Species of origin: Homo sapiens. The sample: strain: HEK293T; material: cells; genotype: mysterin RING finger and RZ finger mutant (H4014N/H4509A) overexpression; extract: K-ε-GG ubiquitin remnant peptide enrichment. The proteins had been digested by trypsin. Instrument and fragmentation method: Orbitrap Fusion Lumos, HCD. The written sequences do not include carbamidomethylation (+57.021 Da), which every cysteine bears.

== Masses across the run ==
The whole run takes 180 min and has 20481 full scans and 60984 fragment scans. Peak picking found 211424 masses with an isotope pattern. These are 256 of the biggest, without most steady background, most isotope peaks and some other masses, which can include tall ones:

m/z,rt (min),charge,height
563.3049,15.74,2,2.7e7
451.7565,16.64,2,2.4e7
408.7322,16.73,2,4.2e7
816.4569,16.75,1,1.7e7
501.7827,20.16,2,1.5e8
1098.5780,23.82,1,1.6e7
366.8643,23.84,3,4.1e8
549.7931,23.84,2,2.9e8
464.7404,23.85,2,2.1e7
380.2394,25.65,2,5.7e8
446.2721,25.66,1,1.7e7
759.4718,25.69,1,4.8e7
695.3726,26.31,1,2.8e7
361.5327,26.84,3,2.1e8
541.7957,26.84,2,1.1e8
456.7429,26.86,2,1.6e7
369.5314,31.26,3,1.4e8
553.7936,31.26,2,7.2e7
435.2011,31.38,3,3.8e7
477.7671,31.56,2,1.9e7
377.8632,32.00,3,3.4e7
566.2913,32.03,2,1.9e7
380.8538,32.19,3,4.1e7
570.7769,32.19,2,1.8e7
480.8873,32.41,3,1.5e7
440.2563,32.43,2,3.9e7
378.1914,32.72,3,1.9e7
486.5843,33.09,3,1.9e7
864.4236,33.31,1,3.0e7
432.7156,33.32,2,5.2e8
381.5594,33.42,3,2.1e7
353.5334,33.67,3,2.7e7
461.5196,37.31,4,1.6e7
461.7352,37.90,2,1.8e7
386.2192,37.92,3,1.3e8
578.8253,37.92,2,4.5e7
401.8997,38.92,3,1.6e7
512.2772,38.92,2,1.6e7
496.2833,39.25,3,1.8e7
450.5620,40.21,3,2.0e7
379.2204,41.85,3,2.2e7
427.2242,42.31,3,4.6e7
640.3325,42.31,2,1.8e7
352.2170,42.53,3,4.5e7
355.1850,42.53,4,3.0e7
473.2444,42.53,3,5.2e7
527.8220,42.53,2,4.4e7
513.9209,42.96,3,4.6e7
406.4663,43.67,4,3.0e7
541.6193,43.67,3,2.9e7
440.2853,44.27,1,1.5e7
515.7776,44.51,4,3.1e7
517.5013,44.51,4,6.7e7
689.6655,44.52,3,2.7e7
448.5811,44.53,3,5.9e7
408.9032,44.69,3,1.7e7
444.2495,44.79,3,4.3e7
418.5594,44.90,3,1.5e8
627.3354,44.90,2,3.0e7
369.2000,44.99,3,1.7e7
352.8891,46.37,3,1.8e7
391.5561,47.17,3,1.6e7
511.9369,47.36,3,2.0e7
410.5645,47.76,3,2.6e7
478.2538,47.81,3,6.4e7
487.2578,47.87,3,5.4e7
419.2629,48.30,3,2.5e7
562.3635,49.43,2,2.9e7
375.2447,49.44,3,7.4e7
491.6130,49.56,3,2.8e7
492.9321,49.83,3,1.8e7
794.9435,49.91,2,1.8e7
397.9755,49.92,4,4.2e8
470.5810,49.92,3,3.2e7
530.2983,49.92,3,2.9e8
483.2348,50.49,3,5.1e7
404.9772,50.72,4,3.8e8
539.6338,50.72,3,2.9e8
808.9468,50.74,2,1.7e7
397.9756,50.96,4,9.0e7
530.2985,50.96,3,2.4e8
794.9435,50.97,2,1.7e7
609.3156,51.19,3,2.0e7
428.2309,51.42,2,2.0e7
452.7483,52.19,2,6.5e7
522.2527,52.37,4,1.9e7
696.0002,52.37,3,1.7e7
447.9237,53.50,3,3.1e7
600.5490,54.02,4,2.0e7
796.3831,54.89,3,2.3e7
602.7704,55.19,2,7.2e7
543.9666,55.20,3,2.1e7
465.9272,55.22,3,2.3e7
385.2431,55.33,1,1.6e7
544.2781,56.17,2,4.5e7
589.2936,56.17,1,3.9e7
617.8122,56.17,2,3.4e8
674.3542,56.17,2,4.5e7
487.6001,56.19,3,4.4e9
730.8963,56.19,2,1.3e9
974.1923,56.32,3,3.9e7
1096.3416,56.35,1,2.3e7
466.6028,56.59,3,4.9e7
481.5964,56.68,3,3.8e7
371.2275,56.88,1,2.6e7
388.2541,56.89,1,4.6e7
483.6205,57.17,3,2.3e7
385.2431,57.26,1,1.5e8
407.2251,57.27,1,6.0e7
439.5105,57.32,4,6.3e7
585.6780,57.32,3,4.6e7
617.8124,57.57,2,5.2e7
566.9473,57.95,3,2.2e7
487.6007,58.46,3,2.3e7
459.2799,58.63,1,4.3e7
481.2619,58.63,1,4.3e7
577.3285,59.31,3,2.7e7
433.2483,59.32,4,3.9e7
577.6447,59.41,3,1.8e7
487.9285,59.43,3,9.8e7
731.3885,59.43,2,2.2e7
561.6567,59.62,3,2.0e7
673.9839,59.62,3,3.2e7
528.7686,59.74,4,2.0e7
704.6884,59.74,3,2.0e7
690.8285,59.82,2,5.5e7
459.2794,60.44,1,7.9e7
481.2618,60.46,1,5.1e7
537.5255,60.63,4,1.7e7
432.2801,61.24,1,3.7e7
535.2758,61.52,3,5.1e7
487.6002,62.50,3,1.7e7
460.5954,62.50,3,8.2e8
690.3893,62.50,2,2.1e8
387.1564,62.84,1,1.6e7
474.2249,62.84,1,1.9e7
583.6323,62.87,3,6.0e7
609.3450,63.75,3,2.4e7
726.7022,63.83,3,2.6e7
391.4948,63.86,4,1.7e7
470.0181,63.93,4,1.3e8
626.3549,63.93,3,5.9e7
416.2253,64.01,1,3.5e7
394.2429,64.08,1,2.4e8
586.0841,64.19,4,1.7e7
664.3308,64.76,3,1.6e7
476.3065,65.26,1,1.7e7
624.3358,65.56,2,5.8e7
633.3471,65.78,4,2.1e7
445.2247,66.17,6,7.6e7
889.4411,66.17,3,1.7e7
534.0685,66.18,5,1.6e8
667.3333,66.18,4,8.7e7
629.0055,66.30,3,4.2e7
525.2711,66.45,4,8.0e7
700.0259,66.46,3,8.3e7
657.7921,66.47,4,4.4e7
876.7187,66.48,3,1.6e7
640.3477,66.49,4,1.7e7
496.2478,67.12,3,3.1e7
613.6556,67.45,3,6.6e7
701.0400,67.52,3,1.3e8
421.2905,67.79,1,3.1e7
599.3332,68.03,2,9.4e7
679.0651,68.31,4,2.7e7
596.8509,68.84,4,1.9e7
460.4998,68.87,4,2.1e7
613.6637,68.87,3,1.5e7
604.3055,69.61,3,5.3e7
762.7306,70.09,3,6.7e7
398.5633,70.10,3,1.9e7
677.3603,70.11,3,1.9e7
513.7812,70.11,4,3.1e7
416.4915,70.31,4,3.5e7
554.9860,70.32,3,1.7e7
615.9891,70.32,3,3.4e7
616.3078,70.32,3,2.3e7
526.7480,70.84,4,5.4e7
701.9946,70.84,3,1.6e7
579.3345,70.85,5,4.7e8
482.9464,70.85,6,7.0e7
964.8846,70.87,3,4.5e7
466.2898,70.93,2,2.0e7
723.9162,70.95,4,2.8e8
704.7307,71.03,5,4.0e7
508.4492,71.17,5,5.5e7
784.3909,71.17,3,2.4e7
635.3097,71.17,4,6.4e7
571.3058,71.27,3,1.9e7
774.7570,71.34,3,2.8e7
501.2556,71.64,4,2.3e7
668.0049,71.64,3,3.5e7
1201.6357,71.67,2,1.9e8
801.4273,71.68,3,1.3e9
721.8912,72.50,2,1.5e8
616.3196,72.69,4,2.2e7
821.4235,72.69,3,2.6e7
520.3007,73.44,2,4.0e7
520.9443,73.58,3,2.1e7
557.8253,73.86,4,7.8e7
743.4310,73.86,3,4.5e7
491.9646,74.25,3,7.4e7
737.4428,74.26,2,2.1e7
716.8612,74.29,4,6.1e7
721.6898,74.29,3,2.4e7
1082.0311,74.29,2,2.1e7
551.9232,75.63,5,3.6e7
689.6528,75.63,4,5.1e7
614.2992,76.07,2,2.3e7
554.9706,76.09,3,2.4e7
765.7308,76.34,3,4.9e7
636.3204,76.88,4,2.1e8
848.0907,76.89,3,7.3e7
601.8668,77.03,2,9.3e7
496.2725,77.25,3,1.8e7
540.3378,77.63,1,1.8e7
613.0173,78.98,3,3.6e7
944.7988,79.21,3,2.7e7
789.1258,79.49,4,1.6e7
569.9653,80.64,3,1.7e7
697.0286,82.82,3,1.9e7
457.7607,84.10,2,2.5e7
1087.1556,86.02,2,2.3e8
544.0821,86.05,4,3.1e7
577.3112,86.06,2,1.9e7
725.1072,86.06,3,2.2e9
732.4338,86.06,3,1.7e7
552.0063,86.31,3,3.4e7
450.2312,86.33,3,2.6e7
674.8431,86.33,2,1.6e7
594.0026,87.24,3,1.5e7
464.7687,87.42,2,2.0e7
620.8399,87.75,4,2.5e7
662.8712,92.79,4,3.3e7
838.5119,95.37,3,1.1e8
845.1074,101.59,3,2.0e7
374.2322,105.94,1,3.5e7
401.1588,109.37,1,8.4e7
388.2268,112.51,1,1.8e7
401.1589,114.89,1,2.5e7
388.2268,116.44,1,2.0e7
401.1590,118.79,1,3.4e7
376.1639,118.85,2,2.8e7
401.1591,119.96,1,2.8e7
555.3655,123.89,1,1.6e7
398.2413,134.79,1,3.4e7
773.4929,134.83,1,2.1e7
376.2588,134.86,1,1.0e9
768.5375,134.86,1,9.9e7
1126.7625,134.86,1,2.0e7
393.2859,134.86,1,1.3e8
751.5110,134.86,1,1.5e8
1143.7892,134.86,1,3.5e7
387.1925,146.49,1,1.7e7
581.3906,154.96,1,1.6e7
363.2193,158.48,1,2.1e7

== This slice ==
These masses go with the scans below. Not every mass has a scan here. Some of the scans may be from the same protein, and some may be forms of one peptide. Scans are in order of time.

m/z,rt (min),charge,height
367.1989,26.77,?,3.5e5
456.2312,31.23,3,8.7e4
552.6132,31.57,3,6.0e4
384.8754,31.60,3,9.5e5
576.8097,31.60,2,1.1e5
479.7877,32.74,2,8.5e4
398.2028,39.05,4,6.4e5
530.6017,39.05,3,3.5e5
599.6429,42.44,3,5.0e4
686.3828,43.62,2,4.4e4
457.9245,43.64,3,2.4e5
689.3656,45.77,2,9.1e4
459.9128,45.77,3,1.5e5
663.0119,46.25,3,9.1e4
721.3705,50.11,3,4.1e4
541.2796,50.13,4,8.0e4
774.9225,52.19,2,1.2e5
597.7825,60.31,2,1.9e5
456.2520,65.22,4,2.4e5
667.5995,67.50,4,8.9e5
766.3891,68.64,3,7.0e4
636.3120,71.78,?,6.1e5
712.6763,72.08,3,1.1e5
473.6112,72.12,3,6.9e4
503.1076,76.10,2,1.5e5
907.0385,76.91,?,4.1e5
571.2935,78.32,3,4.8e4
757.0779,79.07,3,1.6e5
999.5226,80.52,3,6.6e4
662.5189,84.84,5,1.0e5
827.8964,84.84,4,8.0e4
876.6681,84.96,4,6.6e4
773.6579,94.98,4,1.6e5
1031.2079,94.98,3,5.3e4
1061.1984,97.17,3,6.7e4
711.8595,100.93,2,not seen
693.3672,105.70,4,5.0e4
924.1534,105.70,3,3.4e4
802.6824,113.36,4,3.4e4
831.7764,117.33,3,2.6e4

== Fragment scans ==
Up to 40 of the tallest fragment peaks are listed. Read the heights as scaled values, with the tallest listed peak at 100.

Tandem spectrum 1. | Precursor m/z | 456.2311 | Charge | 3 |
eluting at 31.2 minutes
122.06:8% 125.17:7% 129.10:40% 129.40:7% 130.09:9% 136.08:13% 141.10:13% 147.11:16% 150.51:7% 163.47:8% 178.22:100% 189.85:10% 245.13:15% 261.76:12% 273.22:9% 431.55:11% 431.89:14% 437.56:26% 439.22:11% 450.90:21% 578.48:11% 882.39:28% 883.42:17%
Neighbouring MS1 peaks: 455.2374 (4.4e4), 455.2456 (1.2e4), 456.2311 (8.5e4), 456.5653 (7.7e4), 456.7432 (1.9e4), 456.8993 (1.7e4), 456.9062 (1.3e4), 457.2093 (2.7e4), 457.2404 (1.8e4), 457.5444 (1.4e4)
Labelled peaks:
* 147.11 = y1
* 439.22 = y3
* 882.39 = y7
* 129.10 = y1-H2O
* 130.09 = y1-NH3
* 136.08 = Y immonium
Likeliest peptide: K[GG]NKPTMNYEK
Match confidence: 65%
Other candidates: KNK[GG]PTMNYEK (25%)
These differ only in where the modification sits.
Protein: GA-binding protein alpha chain (GABPA, Q06546)

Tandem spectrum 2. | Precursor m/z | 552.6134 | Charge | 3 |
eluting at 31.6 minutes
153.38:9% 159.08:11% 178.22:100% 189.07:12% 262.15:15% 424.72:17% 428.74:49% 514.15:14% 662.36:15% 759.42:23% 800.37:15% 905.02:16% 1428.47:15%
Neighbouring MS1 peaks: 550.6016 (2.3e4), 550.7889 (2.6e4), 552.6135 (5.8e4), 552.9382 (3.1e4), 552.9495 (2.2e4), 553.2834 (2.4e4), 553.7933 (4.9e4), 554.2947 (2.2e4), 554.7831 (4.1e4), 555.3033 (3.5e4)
Labelled peaks:
* 662.36 = y5
* 759.42 = y6
* 428.74 = y7²⁺
* 800.37 = b7
* 159.08 = a2
Likeliest peptide: GEPHHELPPGSTK[GG]R
Match confidence: 60%
Protein: Cellular tumor antigen p53 (TP53, P04637), if the peptide is right

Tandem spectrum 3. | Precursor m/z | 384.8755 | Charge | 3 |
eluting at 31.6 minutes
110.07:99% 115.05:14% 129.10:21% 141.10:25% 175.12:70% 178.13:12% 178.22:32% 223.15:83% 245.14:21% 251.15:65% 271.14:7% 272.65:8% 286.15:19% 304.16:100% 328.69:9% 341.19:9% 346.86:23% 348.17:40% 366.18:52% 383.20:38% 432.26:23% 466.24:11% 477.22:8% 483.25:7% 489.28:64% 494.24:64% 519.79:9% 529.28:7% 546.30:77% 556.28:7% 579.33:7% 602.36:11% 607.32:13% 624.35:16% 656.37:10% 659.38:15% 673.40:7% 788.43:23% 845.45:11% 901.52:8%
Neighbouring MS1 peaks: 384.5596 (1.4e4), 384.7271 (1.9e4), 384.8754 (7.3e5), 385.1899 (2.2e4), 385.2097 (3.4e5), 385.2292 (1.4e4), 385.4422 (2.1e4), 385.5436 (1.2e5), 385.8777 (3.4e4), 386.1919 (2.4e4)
Labelled peaks:
* 175.12 = y1
* 304.16 = y2
* 546.30 = y3
* 659.38 = y4
* 251.15 = b2
* 366.18 = b3
* 494.24 = b4
* 607.32 = b5
* 286.15 = y2-H2O
* 529.28 = y3-NH3
* 348.17 = b3-H2O
* 223.15 = a2
* 466.24 = a4
* 579.33 = a5
* 110.07 = H immonium
Likeliest peptide: HIDQLK[GG]ER
Match confidence: 99%
Protein: DNA-directed RNA polymerase II subunit RPB2 (POLR2B, P30876)

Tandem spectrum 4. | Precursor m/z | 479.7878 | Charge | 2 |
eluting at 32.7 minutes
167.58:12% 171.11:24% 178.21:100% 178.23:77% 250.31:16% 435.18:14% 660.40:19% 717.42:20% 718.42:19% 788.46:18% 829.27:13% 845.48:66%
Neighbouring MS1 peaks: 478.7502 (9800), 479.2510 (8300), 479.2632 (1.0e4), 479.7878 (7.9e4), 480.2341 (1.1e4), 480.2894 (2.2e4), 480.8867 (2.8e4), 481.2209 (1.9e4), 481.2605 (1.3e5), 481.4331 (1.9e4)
Labelled peaks:
* 660.40 = y5
* 717.42 = y6
* 788.46 = y7
* 845.48 = y8
* 171.11 = b2
Likeliest peptide: IGAGASK[GG]LK
Match confidence: 95%
Other candidates: IGAGASKLK[GG] (5%)
These differ only in where the modification sits.
Protein: Rho GTPase-activating protein 17 (ARHGAP17, Q68EM7)

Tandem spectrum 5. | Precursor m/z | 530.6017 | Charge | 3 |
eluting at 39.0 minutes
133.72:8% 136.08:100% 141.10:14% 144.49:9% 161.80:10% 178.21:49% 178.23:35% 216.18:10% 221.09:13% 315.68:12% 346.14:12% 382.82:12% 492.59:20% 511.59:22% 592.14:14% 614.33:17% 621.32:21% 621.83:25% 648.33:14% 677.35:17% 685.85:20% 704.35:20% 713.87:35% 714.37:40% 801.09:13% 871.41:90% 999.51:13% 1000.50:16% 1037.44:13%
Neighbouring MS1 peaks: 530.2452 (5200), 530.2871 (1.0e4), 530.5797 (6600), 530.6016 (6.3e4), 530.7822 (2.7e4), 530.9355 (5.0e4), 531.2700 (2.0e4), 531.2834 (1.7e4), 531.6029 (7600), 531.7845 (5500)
Labelled peaks:
* 614.33 = y4
* 871.41 = y6
* 999.51 = y7
* 621.32 = y8²⁺
* 713.87 = y10²⁺
* 221.09 = b2
* 136.08 = Y immonium
* 621.83 = y8²⁺ 13C
* 714.37 = y10²⁺ 13C
Likeliest peptide: YGQK[GG]KPCYIYR
Match confidence: 85%
Other candidates: YGQKK[GG]PCYIYR (15%)
These differ only in where the modification sits.
Protein: Helicase ARIP4 (RAD54L2, Q9Y4B4)

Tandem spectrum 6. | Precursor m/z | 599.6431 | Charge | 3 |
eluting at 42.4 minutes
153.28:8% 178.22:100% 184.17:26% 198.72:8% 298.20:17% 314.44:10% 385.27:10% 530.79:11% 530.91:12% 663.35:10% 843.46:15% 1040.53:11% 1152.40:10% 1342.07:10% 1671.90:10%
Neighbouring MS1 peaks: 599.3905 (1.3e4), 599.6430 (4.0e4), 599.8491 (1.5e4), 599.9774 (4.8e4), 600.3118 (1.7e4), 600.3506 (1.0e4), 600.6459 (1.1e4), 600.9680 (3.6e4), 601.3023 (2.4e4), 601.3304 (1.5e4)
Labelled peaks:
* 1040.53 = y9
* 663.35 = y12²⁺
Likeliest peptide: ASK[GG]AGEVDVEQHTLAK
Match confidence: 60%
Protein: G2/mitotic-specific cyclin-B2 (CCNB2, O95067), if the peptide is right

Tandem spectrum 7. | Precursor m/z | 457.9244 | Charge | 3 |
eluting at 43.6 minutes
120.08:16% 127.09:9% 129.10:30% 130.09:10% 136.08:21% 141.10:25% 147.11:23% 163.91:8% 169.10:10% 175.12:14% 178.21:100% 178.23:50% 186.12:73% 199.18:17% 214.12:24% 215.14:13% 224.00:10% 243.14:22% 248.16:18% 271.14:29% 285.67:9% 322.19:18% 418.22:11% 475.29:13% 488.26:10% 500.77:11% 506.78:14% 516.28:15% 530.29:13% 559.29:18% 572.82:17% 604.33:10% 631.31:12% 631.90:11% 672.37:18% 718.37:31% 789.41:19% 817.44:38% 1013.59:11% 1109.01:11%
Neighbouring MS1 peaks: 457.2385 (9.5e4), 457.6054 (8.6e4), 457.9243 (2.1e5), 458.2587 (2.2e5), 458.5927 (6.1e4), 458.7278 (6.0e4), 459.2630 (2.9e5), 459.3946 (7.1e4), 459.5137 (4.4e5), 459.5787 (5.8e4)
Labelled peaks:
* 147.11 = y1
* 248.16 = y2
* 475.29 = y4
* 604.33 = y5
* 718.37 = y6
* 817.44 = y7
* 530.29 = y8²⁺
* 214.12 = b2
* 129.10 = y1-H2O
* 130.09 = y1-NH3
* 186.12 = a2
Likeliest peptide: NVVK[GG]VNENLTK
Match confidence: 99%
Protein: G2/mitotic-specific cyclin-B2 (CCNB2, O95067)

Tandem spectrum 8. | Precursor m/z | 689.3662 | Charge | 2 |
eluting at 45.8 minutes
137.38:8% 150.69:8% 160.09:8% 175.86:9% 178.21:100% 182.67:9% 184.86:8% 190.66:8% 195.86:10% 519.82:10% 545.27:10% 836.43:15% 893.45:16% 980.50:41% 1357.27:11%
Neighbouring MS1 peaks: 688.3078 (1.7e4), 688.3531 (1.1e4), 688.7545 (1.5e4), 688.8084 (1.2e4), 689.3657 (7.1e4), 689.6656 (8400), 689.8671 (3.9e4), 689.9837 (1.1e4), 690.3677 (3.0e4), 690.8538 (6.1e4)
Labelled peaks:
* 836.43 = y6
* 893.45 = y7
* 980.50 = y8
Likeliest peptide: GGLGLSGAK[GG]ANYR
Match confidence: 90%
Protein: Cytochrome b-c1 complex subunit 2, mitochondrial (UQCRC2, P22695)

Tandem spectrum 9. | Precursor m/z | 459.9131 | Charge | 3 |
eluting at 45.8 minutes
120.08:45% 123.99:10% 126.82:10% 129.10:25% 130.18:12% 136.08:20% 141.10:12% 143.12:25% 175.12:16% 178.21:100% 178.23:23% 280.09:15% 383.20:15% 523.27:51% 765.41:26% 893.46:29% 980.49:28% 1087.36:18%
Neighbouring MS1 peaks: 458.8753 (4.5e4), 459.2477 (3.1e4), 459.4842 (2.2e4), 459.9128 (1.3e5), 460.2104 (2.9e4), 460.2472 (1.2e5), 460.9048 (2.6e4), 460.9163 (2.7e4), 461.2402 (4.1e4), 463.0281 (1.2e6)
Labelled peaks:
* 175.12 = y1
* 523.27 = y4
* 765.41 = y5
* 383.20 = y5²⁺
* 893.46 = y7
* 980.49 = y8
* 136.08 = Y immonium
Likeliest peptide: GGLGLSGAK[GG]ANYR
Match confidence: 90%
Protein: Cytochrome b-c1 complex subunit 2, mitochondrial (UQCRC2, P22695)

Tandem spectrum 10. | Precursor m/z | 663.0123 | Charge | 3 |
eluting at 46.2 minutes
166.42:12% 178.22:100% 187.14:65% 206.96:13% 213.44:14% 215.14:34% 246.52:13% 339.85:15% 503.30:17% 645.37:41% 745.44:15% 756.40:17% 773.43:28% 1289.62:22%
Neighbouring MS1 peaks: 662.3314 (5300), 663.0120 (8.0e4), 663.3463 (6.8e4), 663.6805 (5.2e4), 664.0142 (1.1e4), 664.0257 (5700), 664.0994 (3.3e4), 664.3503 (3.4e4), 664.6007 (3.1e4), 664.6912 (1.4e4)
Labelled peaks:
* 503.30 = y3
* 645.37 = y5
* 773.43 = y6
* 1289.62 = y11
* 215.14 = b2
* 756.40 = y6-NH3
* 187.14 = a2
Likeliest peptide: TIAQGNLSNTDVQAAK[GG]NK
Match confidence: 90%
Protein: Cytochrome b-c1 complex subunit 2, mitochondrial (UQCRC2, P22695)

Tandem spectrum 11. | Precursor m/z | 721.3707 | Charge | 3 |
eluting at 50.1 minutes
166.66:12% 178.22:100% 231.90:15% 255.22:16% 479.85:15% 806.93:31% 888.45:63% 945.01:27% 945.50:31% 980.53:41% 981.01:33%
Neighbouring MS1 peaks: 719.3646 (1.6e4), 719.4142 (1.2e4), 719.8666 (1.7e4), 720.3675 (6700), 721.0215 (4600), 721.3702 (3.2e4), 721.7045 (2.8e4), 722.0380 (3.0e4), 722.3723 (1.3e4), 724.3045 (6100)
Labelled peaks:
* 806.93 = y12²⁺
* 888.45 = y13²⁺
* 945.01 = y14²⁺
* 980.53 = y15²⁺
Likeliest peptide: AMAIYK[GG]QSQHMTEVVRR
Match confidence: 90%
Protein: Cellular tumor antigen p53 (TP53, P04637)

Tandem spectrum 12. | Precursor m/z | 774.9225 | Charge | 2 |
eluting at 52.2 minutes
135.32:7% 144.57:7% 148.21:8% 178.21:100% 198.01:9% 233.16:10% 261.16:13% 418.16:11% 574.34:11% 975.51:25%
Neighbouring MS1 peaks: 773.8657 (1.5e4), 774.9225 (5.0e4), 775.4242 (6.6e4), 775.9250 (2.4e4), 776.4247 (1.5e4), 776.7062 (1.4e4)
Labelled peaks:
* 975.51 = y9
* 261.16 = b2
* 574.34 = b4
* 233.16 = a2
Likeliest peptide: FLAK[GG]LAQTSDVNK
Match confidence: 60%
Protein: Rho GTPase-activating protein 17 (ARHGAP17, Q68EM7), if the peptide is right

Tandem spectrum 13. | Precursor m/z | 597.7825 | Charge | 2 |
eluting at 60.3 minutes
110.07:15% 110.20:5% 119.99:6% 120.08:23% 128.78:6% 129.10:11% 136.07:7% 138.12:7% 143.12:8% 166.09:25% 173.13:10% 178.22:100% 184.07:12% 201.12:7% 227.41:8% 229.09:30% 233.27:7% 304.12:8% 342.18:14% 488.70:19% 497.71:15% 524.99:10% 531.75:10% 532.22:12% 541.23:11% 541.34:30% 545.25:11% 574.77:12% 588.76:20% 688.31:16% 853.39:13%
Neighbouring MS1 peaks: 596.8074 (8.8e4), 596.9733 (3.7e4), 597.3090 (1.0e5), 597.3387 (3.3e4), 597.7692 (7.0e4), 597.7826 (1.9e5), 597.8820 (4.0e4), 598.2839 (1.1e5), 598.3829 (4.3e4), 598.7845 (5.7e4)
Labelled peaks:
* 166.09 = y1
* 853.39 = y6
* 229.09 = b2
* 342.18 = b3
* 531.75 = y8-H2O²⁺
* 120.08 = F immonium
Likeliest peptide: NNLK[GG]DCGLF
Match confidence: 90%
Protein: Guanine nucleotide-binding protein G(i) subunit alpha-1 (GNAI1, P63096) (or a close relative)

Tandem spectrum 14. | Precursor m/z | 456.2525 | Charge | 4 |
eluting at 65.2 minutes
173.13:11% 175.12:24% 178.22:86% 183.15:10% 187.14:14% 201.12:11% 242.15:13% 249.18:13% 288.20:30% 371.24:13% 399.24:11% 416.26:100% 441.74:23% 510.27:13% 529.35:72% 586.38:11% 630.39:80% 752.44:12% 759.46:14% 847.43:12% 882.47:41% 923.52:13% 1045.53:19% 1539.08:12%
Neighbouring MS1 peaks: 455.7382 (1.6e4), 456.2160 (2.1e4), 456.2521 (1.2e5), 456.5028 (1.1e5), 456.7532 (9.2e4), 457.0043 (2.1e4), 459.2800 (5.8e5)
Labelled peaks:
* 175.12 = y1
* 288.20 = y2
* 416.26 = y3
* 529.35 = y4
* 630.39 = y5
* 371.24 = b2
* 882.47 = b7
* 441.74 = b7²⁺
* 1045.53 = b8
* 399.24 = y3-NH3
* 759.46 = y6-H2O
* 242.15 = LQ internal
Likeliest peptide: KK[GG]PLDGEYFTLQIR
Match confidence: 65%
Other candidates: K[GG]KPLDGEYFTLQIR (35%)
These differ only in where the modification sits.
Protein: Cellular tumor antigen p53 (TP53, P04637)

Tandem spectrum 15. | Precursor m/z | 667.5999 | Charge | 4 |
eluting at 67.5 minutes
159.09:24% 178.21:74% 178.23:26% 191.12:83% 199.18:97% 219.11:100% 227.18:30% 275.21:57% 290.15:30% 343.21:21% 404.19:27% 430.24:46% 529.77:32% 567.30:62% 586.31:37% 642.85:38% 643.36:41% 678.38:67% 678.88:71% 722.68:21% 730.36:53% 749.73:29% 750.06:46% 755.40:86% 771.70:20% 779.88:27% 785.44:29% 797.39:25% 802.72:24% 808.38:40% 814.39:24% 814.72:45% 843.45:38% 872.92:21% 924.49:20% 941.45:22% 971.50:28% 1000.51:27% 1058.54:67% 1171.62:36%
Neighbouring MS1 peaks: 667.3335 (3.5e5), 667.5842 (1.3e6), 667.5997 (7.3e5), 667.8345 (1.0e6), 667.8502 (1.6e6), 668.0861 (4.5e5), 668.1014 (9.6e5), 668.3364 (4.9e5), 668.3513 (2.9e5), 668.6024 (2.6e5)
Labelled peaks:
* 343.21 = y3
* 430.24 = y4
* 567.30 = y5
* 730.36 = y6
* 843.45 = y7
* 971.50 = y8
* 1058.54 = y9
* 529.77 = y9²⁺
* 1171.62 = y10
* 586.31 = y10²⁺
* 642.85 = y11²⁺
* 678.38 = y12²⁺
* 755.40 = y19³⁺
* 219.11 = b2
* 290.15 = b3
* 404.19 = b4
* 191.12 = a2
* 199.18 = LL-CO internal
* 227.18 = LL internal
* 643.36 = y11²⁺ 13C
* 678.88 = y12²⁺ 13C
Likeliest peptide: FAANPNQNK[GG]NVALLSQLYHSPAR
Match confidence: 99%
Protein: ELAV-like protein 1 (ELAVL1, Q15717)

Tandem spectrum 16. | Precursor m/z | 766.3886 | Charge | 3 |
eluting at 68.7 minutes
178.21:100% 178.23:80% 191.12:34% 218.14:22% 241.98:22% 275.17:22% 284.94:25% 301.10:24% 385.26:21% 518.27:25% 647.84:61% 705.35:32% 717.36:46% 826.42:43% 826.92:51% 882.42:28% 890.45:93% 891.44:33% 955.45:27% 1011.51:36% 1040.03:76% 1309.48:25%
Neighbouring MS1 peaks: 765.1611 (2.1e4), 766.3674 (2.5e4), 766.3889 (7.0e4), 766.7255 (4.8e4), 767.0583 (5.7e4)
Labelled peaks: no assignments
Likeliest peptide: unknown

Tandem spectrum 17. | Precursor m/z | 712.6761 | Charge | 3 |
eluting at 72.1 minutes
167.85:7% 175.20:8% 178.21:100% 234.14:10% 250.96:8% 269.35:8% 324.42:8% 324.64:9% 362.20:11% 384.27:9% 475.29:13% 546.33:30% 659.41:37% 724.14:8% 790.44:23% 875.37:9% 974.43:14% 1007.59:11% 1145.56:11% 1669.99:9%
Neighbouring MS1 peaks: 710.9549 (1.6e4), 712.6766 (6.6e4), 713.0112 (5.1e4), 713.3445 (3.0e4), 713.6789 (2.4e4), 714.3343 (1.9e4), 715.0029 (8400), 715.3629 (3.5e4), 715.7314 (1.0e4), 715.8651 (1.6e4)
Labelled peaks:
* 234.14 = y2
* 362.20 = y3
* 475.29 = y4
* 546.33 = y5
* 659.41 = y6
* 790.44 = y7
* 875.37 = b7
* 974.43 = b8
* 1145.56 = y10-NH3
Likeliest peptide: GPMSMK[GG]EVDEQMLAIQSK
Match confidence: 90%
Protein: Tubulin beta-6 chain (TUBB6, Q9BUF5)

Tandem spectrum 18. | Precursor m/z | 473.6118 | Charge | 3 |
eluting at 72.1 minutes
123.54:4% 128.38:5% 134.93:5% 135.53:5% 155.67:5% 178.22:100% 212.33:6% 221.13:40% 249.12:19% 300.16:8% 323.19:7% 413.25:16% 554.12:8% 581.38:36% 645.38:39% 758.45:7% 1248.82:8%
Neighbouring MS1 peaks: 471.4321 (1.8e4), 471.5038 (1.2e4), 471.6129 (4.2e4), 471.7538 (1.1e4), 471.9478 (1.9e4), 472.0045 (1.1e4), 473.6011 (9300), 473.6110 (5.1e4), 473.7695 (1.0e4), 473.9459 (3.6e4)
Labelled peaks:
* 645.38 = y5
* 323.19 = y5²⁺
* 758.45 = y6
* 249.12 = b2
* 581.38 = y5-CH4SO
* 221.13 = a2
* 413.25 = IGK[GG] internal
Likeliest peptide: TFIGK[GG]IPIM[Oxidation]LR
Match confidence: 90%
Protein: DNA-directed RNA polymerase II subunit RPB2 (POLR2B, P30876)

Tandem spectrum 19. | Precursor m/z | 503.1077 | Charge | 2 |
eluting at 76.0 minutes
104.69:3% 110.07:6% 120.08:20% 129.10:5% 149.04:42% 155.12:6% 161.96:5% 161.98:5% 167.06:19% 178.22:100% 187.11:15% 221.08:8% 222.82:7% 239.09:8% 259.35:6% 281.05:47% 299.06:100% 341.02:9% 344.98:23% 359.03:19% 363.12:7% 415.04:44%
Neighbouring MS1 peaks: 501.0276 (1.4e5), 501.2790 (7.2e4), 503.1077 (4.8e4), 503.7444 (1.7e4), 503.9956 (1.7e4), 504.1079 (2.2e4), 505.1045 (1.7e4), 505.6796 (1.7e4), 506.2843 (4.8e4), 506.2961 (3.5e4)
Labelled peaks: no assignments
Likeliest peptide: no peptide assigned

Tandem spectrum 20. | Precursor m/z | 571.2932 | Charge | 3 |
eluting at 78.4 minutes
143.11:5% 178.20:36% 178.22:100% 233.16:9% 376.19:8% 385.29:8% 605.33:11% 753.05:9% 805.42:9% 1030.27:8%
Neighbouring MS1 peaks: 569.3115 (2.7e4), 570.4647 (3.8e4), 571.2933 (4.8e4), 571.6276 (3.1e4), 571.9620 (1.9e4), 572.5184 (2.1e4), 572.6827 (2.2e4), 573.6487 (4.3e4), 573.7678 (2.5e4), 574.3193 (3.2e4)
Labelled peaks:
* 605.33 = y4
* 805.42 = y6
* 376.19 = b3
* 233.16 = a2
Likeliest peptide: LFDLVDGFAESTK[GG]R
Match confidence: 60%
Protein: Neurofibromin (NF1, P21359), if the peptide is right

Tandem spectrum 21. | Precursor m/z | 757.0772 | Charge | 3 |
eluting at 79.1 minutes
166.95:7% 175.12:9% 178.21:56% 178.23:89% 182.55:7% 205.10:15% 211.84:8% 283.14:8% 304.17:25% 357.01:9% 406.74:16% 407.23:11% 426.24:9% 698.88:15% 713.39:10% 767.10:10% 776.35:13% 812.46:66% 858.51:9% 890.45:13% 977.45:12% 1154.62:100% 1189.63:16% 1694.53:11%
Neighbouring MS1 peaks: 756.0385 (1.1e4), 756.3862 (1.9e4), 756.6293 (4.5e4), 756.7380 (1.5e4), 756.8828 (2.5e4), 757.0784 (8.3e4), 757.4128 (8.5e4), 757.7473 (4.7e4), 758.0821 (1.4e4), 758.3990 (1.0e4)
Labelled peaks:
* 175.12 = y1
* 812.46 = y7
* 406.74 = y7²⁺
* 1154.62 = y11
* 698.88 = y12²⁺
* 205.10 = b2
* 304.17 = b3
* 890.45 = b16-NH3²⁺
Likeliest peptide: FGVVLDEIK[GG]PSSAPELQAVR
Match confidence: 90%
Protein: Coatomer subunit epsilon (COPE, O14579)

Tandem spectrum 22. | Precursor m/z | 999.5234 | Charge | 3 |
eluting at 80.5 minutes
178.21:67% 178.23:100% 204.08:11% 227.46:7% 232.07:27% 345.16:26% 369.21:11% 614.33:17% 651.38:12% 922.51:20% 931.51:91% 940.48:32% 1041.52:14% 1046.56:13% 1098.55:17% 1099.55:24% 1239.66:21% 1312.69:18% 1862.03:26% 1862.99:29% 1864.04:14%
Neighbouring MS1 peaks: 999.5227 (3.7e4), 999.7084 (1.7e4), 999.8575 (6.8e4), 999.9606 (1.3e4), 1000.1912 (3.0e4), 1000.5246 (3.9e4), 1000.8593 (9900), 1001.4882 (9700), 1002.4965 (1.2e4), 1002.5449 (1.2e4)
Labelled peaks:
* 614.33 = y6
* 940.48 = y9
* 1041.52 = y10
* 1098.55 = y11
* 1312.69 = y13
* 931.51 = y17²⁺
* 1239.66 = y23²⁺
* 232.07 = b2
* 345.16 = b3
* 1046.56 = y19-H2O²⁺
* 204.08 = a2
* 369.21 = PSLA internal
* 651.38 = PPIK[GG]T internal
* 1099.55 = y11 13C
Likeliest peptide: CALSSPSLAFTPPIK[GG]TLGTPTQPGSTPR
Match confidence: 90%
Protein: Nucleoporin NUP35 (NUP35, Q8NFH5)

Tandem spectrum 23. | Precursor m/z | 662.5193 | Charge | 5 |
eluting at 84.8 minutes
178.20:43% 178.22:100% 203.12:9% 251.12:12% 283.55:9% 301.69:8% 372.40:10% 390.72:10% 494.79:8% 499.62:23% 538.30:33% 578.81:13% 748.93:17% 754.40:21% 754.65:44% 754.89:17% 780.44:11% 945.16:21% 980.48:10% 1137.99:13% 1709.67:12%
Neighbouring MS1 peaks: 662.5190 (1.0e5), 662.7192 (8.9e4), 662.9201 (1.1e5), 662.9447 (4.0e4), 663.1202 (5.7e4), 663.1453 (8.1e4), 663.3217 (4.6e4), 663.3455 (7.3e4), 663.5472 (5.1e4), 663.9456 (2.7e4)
Labelled peaks:
* 538.30 = y4
* 780.44 = y5
* 390.72 = y5²⁺
* 748.93 = y13²⁺
* 499.62 = y13³⁺
Likeliest peptide: AALDCSTSHLDEFYSDPHAVAGALK[GG]SYLR
Match confidence: 60%
Protein: Rho GTPase-activating protein 17 (ARHGAP17, Q68EM7), if the peptide is right

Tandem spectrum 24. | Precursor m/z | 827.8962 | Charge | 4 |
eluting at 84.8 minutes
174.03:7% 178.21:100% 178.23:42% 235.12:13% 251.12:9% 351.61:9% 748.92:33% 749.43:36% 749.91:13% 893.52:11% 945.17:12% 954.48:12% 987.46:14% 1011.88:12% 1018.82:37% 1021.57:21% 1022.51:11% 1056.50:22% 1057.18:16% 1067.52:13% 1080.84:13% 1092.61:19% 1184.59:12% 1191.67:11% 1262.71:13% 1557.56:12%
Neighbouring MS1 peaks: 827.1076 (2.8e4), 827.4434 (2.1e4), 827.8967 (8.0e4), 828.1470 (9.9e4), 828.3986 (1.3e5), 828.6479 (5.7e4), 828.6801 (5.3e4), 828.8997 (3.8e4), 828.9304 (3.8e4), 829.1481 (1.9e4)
Labelled peaks:
* 893.52 = y6
* 1021.57 = y8
* 1092.61 = y9
* 1191.67 = y10
* 1262.71 = y11
* 748.92 = y13²⁺
* 749.43 = y13²⁺ 13C
Likeliest peptide: AALDCSTSHLDEFYSDPHAVAGALK[GG]SYLR
Match confidence: 60%
Protein: Rho GTPase-activating protein 17 (ARHGAP17, Q68EM7), if the peptide is right

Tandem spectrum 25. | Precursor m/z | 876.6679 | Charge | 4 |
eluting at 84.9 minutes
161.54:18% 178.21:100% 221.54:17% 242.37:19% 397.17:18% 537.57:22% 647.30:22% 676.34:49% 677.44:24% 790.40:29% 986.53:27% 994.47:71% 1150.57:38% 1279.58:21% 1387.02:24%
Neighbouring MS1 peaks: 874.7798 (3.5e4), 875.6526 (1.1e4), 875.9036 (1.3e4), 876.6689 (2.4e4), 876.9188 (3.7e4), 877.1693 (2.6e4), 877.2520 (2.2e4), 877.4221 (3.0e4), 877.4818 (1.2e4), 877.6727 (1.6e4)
Labelled peaks:
* 676.34 = y5
* 994.47 = y8
* 1150.57 = y10
Likeliest peptide: GK[GG]GEDSTLASSMGEATNSKFLQGVGFNPFQER
Match confidence: 30%
Other candidates: GKGEDSTLASSMGEATNSK[GG]FLQGVGFNPFQER (30%)
These differ only in where the modification sits.
Protein: Helicase ARIP4 (RAD54L2, Q9Y4B4), if the peptide is right

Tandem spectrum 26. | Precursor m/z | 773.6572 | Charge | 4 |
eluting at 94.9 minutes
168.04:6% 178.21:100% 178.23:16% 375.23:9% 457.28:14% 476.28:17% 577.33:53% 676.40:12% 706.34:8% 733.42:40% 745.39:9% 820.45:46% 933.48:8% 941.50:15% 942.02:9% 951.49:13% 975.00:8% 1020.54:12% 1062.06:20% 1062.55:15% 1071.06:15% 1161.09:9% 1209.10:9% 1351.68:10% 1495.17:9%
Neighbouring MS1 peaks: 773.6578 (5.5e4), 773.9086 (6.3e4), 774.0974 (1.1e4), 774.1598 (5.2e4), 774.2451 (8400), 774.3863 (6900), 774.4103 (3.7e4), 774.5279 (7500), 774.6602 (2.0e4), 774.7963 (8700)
Labelled peaks:
* 375.23 = y3
* 476.28 = y4
* 577.33 = y5
* 676.40 = y6
* 733.42 = y7
* 820.45 = y8
* 951.49 = y9
* 457.28 = b3
* 941.50 = b16²⁺
* 1020.54 = b18²⁺
* 1071.06 = b19²⁺
* 933.48 = y9-H2O
* 1062.06 = b19-H2O²⁺
* 1062.55 = b19-NH3²⁺
Likeliest peptide: TLK[GG]LTTPTYGDLNHLVSATMSGVTTSLR
Match confidence: 90%
Protein: Tubulin beta-6 chain (TUBB6, Q9BUF5)

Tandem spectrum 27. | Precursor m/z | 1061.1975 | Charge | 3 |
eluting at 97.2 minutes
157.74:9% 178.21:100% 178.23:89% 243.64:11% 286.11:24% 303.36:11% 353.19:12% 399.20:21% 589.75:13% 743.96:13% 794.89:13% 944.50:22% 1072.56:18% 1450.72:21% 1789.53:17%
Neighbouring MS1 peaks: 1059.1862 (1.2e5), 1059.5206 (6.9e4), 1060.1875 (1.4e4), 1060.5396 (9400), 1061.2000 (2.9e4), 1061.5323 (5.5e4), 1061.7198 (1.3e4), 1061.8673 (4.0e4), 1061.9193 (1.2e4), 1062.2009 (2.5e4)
Labelled peaks:
* 944.50 = y9
* 1072.56 = y10
* 1450.72 = y13
* 286.11 = b3
* 399.20 = b4
Likeliest peptide: GNNIVTYEWAK[GG]DLLTNYQTGVLENSPK
Match confidence: 60%
Protein: Helicase ARIP4 (RAD54L2, Q9Y4B4), if the peptide is right

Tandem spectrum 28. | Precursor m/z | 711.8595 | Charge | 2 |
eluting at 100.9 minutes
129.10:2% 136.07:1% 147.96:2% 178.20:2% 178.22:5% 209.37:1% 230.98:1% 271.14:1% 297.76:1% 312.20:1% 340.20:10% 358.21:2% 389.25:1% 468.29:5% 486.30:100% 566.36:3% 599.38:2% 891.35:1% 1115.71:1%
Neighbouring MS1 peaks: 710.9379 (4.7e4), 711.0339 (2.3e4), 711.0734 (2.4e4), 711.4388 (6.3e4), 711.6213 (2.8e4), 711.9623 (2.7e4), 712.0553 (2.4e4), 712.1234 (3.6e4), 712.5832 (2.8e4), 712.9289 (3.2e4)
Labelled peaks: no assignments
Likeliest peptide: unidentified

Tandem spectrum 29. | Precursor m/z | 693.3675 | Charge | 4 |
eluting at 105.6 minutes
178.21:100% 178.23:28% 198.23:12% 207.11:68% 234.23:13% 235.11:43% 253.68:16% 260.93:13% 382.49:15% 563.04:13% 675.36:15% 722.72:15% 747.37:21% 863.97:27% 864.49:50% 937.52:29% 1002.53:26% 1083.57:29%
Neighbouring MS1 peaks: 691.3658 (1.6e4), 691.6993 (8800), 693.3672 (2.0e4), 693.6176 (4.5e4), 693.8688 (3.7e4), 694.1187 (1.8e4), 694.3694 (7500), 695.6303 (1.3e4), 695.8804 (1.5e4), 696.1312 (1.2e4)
Labelled peaks:
* 747.37 = y7
* 863.97 = y16²⁺
* 937.52 = y17²⁺
* 1083.57 = y19²⁺
* 722.72 = y19³⁺
* 235.11 = b2
* 207.11 = a2
Likeliest peptide: SFLSGLYEFPLNKVDSLLHGTFSAK
Match confidence: 60%
Protein: tRNA (adenine(58)-N(1))-methyltransferase non-catalytic subunit TRM6 (TRMT6, Q9UJA5), if the peptide is right

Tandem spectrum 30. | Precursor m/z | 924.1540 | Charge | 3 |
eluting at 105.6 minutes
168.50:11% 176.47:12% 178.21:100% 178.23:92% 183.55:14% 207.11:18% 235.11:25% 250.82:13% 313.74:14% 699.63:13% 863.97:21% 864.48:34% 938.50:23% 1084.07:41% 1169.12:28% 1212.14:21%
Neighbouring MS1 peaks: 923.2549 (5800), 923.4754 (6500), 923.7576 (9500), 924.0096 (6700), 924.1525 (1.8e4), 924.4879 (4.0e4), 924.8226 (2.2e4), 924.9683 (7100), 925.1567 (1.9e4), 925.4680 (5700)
Labelled peaks:
* 863.97 = y16²⁺
* 1212.14 = y22²⁺
* 235.11 = b2
* 207.11 = a2
* 864.48 = y16²⁺ 13C
Likeliest peptide: SFLSGLYEFPLNKVDSLLHGTFSAK
Match confidence: 60%
Protein: tRNA (adenine(58)-N(1))-methyltransferase non-catalytic subunit TRM6 (TRMT6, Q9UJA5), if the peptide is right

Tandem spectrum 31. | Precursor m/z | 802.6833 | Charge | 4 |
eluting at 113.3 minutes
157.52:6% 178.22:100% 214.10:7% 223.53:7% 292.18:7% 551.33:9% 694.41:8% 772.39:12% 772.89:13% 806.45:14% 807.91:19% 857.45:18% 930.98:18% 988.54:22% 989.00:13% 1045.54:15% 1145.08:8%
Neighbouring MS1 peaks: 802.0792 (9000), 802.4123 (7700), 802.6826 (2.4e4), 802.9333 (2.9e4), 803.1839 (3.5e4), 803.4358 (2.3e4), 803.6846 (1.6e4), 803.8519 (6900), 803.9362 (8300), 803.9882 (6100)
Labelled peaks:
* 772.39 = y12²⁺
* 807.91 = y13²⁺
* 857.45 = y14²⁺
* 930.98 = y15²⁺
* 551.33 = b10-H2O²⁺
* 772.89 = y12²⁺ 13C
Likeliest peptide: FHPTPLLLSLLDFVAPSRPFVVYCQYK
Match confidence: 60%
Protein: tRNA (adenine(58)-N(1))-methyltransferase non-catalytic subunit TRM6 (TRMT6, Q9UJA5), if the peptide is right

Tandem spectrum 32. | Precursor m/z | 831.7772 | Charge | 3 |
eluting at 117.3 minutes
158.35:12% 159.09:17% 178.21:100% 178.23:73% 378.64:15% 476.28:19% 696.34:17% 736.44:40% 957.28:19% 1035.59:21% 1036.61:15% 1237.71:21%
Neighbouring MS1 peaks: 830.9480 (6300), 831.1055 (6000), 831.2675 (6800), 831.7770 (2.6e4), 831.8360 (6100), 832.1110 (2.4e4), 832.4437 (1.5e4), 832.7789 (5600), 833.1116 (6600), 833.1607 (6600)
Labelled peaks:
* 476.28 = y4
* 736.44 = y6
* 1035.59 = y8
* 1237.71 = y10
* 159.09 = W immonium
Likeliest peptide: LINQFNDPSNLTTWLFLLSTR
Match confidence: 60%
Protein: Helicase ARIP4 (RAD54L2, Q9Y4B4), if the peptide is right

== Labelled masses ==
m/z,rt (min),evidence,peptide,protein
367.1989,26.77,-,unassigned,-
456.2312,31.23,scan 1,K[GG]NKPTMNYEK (site uncertain),GABPA
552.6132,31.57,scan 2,GEPHHELPPGSTK[GG]R (uncertain),"TP53, if the peptide is right"
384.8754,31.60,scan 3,HIDQLK[GG]ER,POLR2B
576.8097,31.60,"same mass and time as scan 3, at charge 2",HIDQLK[GG]ER,POLR2B
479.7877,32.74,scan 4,IGAGASK[GG]LK (site uncertain),ARHGAP17
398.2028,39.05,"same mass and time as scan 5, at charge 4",YGQK[GG]KPCYIYR (site uncertain),RAD54L2
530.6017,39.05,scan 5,YGQK[GG]KPCYIYR (site uncertain),RAD54L2
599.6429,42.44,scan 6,ASK[GG]AGEVDVEQHTLAK (uncertain),"CCNB2, if the peptide is right"
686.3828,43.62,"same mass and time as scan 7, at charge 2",NVVK[GG]VNENLTK,CCNB2
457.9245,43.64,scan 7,NVVK[GG]VNENLTK,CCNB2
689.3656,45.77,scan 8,GGLGLSGAK[GG]ANYR,UQCRC2
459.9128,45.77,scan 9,GGLGLSGAK[GG]ANYR,UQCRC2
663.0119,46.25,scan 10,TIAQGNLSNTDVQAAK[GG]NK,UQCRC2
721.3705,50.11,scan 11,AMAIYK[GG]QSQHMTEVVRR,TP53
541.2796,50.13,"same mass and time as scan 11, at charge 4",AMAIYK[GG]QSQHMTEVVRR,TP53
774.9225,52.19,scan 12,FLAK[GG]LAQTSDVNK (uncertain),"ARHGAP17, if the peptide is right"
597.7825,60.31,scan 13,NNLK[GG]DCGLF,GNAI1 (or a close relative)
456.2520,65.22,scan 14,KK[GG]PLDGEYFTLQIR (site uncertain),TP53
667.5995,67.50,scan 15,FAANPNQNK[GG]NVALLSQLYHSPAR,ELAVL1
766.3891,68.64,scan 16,unassigned,-
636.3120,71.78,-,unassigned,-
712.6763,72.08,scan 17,GPMSMK[GG]EVDEQMLAIQSK,TUBB6
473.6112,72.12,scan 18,TFIGK[GG]IPIM[Oxidation]LR,POLR2B
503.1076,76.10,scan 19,unassigned,-
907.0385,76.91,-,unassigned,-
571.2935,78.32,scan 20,LFDLVDGFAESTK[GG]R (uncertain),"NF1, if the peptide is right"
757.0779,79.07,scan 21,FGVVLDEIK[GG]PSSAPELQAVR,COPE
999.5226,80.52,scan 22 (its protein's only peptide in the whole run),CALSSPSLAFTPPIK[GG]TLGTPTQPGSTPR,NUP35 (rests on one peptide)
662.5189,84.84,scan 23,AALDCSTSHLDEFYSDPHAVAGALK[GG]SYLR (uncertain),"ARHGAP17, if the peptide is right"
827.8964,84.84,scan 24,AALDCSTSHLDEFYSDPHAVAGALK[GG]SYLR (uncertain),"ARHGAP17, if the peptide is right"
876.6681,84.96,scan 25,GK[GG]GEDSTLASSMGEATNSKFLQGVGFNPFQER (only a guess),"RAD54L2, if the peptide is right"
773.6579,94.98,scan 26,TLK[GG]LTTPTYGDLNHLVSATMSGVTTSLR,TUBB6
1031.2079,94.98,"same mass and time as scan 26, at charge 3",TLK[GG]LTTPTYGDLNHLVSATMSGVTTSLR,TUBB6
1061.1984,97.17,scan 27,GNNIVTYEWAK[GG]DLLTNYQTGVLENSPK (uncertain),"RAD54L2, if the peptide is right"
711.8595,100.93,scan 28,unassigned,-
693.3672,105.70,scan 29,SFLSGLYEFPLNKVDSLLHGTFSAK (uncertain),"TRMT6, if the peptide is right"
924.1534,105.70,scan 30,SFLSGLYEFPLNKVDSLLHGTFSAK (uncertain),"TRMT6, if the peptide is right"
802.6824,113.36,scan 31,FHPTPLLLSLLDFVAPSRPFVVYCQYK (uncertain),"TRMT6, if the peptide is right"
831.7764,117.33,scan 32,LINQFNDPSNLTTWLFLLSTR (uncertain),"RAD54L2, if the peptide is right"

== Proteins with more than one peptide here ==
- Scans 3 and 18: 2 peptides of DNA-directed RNA polymerase II subunit RPB2 (POLR2B, P30876). These scans cover residues 147-157 and 639-646 of its 1174 residues.
- Scans 8, 9 and 10: 2 peptides of Cytochrome b-c1 complex subunit 2, mitochondrial (UQCRC2, P22695). These scans cover residues 242-254 and 360-377 of its 453 residues.
- Scans 11 and 14: 2 peptides of Cellular tumor antigen p53 (TP53, P04637). These scans cover residues 159-175 and 320-333 of its 393 residues. Scan 2 may belong here too.
- Scans 17 and 26: 2 peptides of Tubulin beta-6 chain (TUBB6, Q9BUF5). These scans cover residues 214-241 and 319-336 of its 446 residues.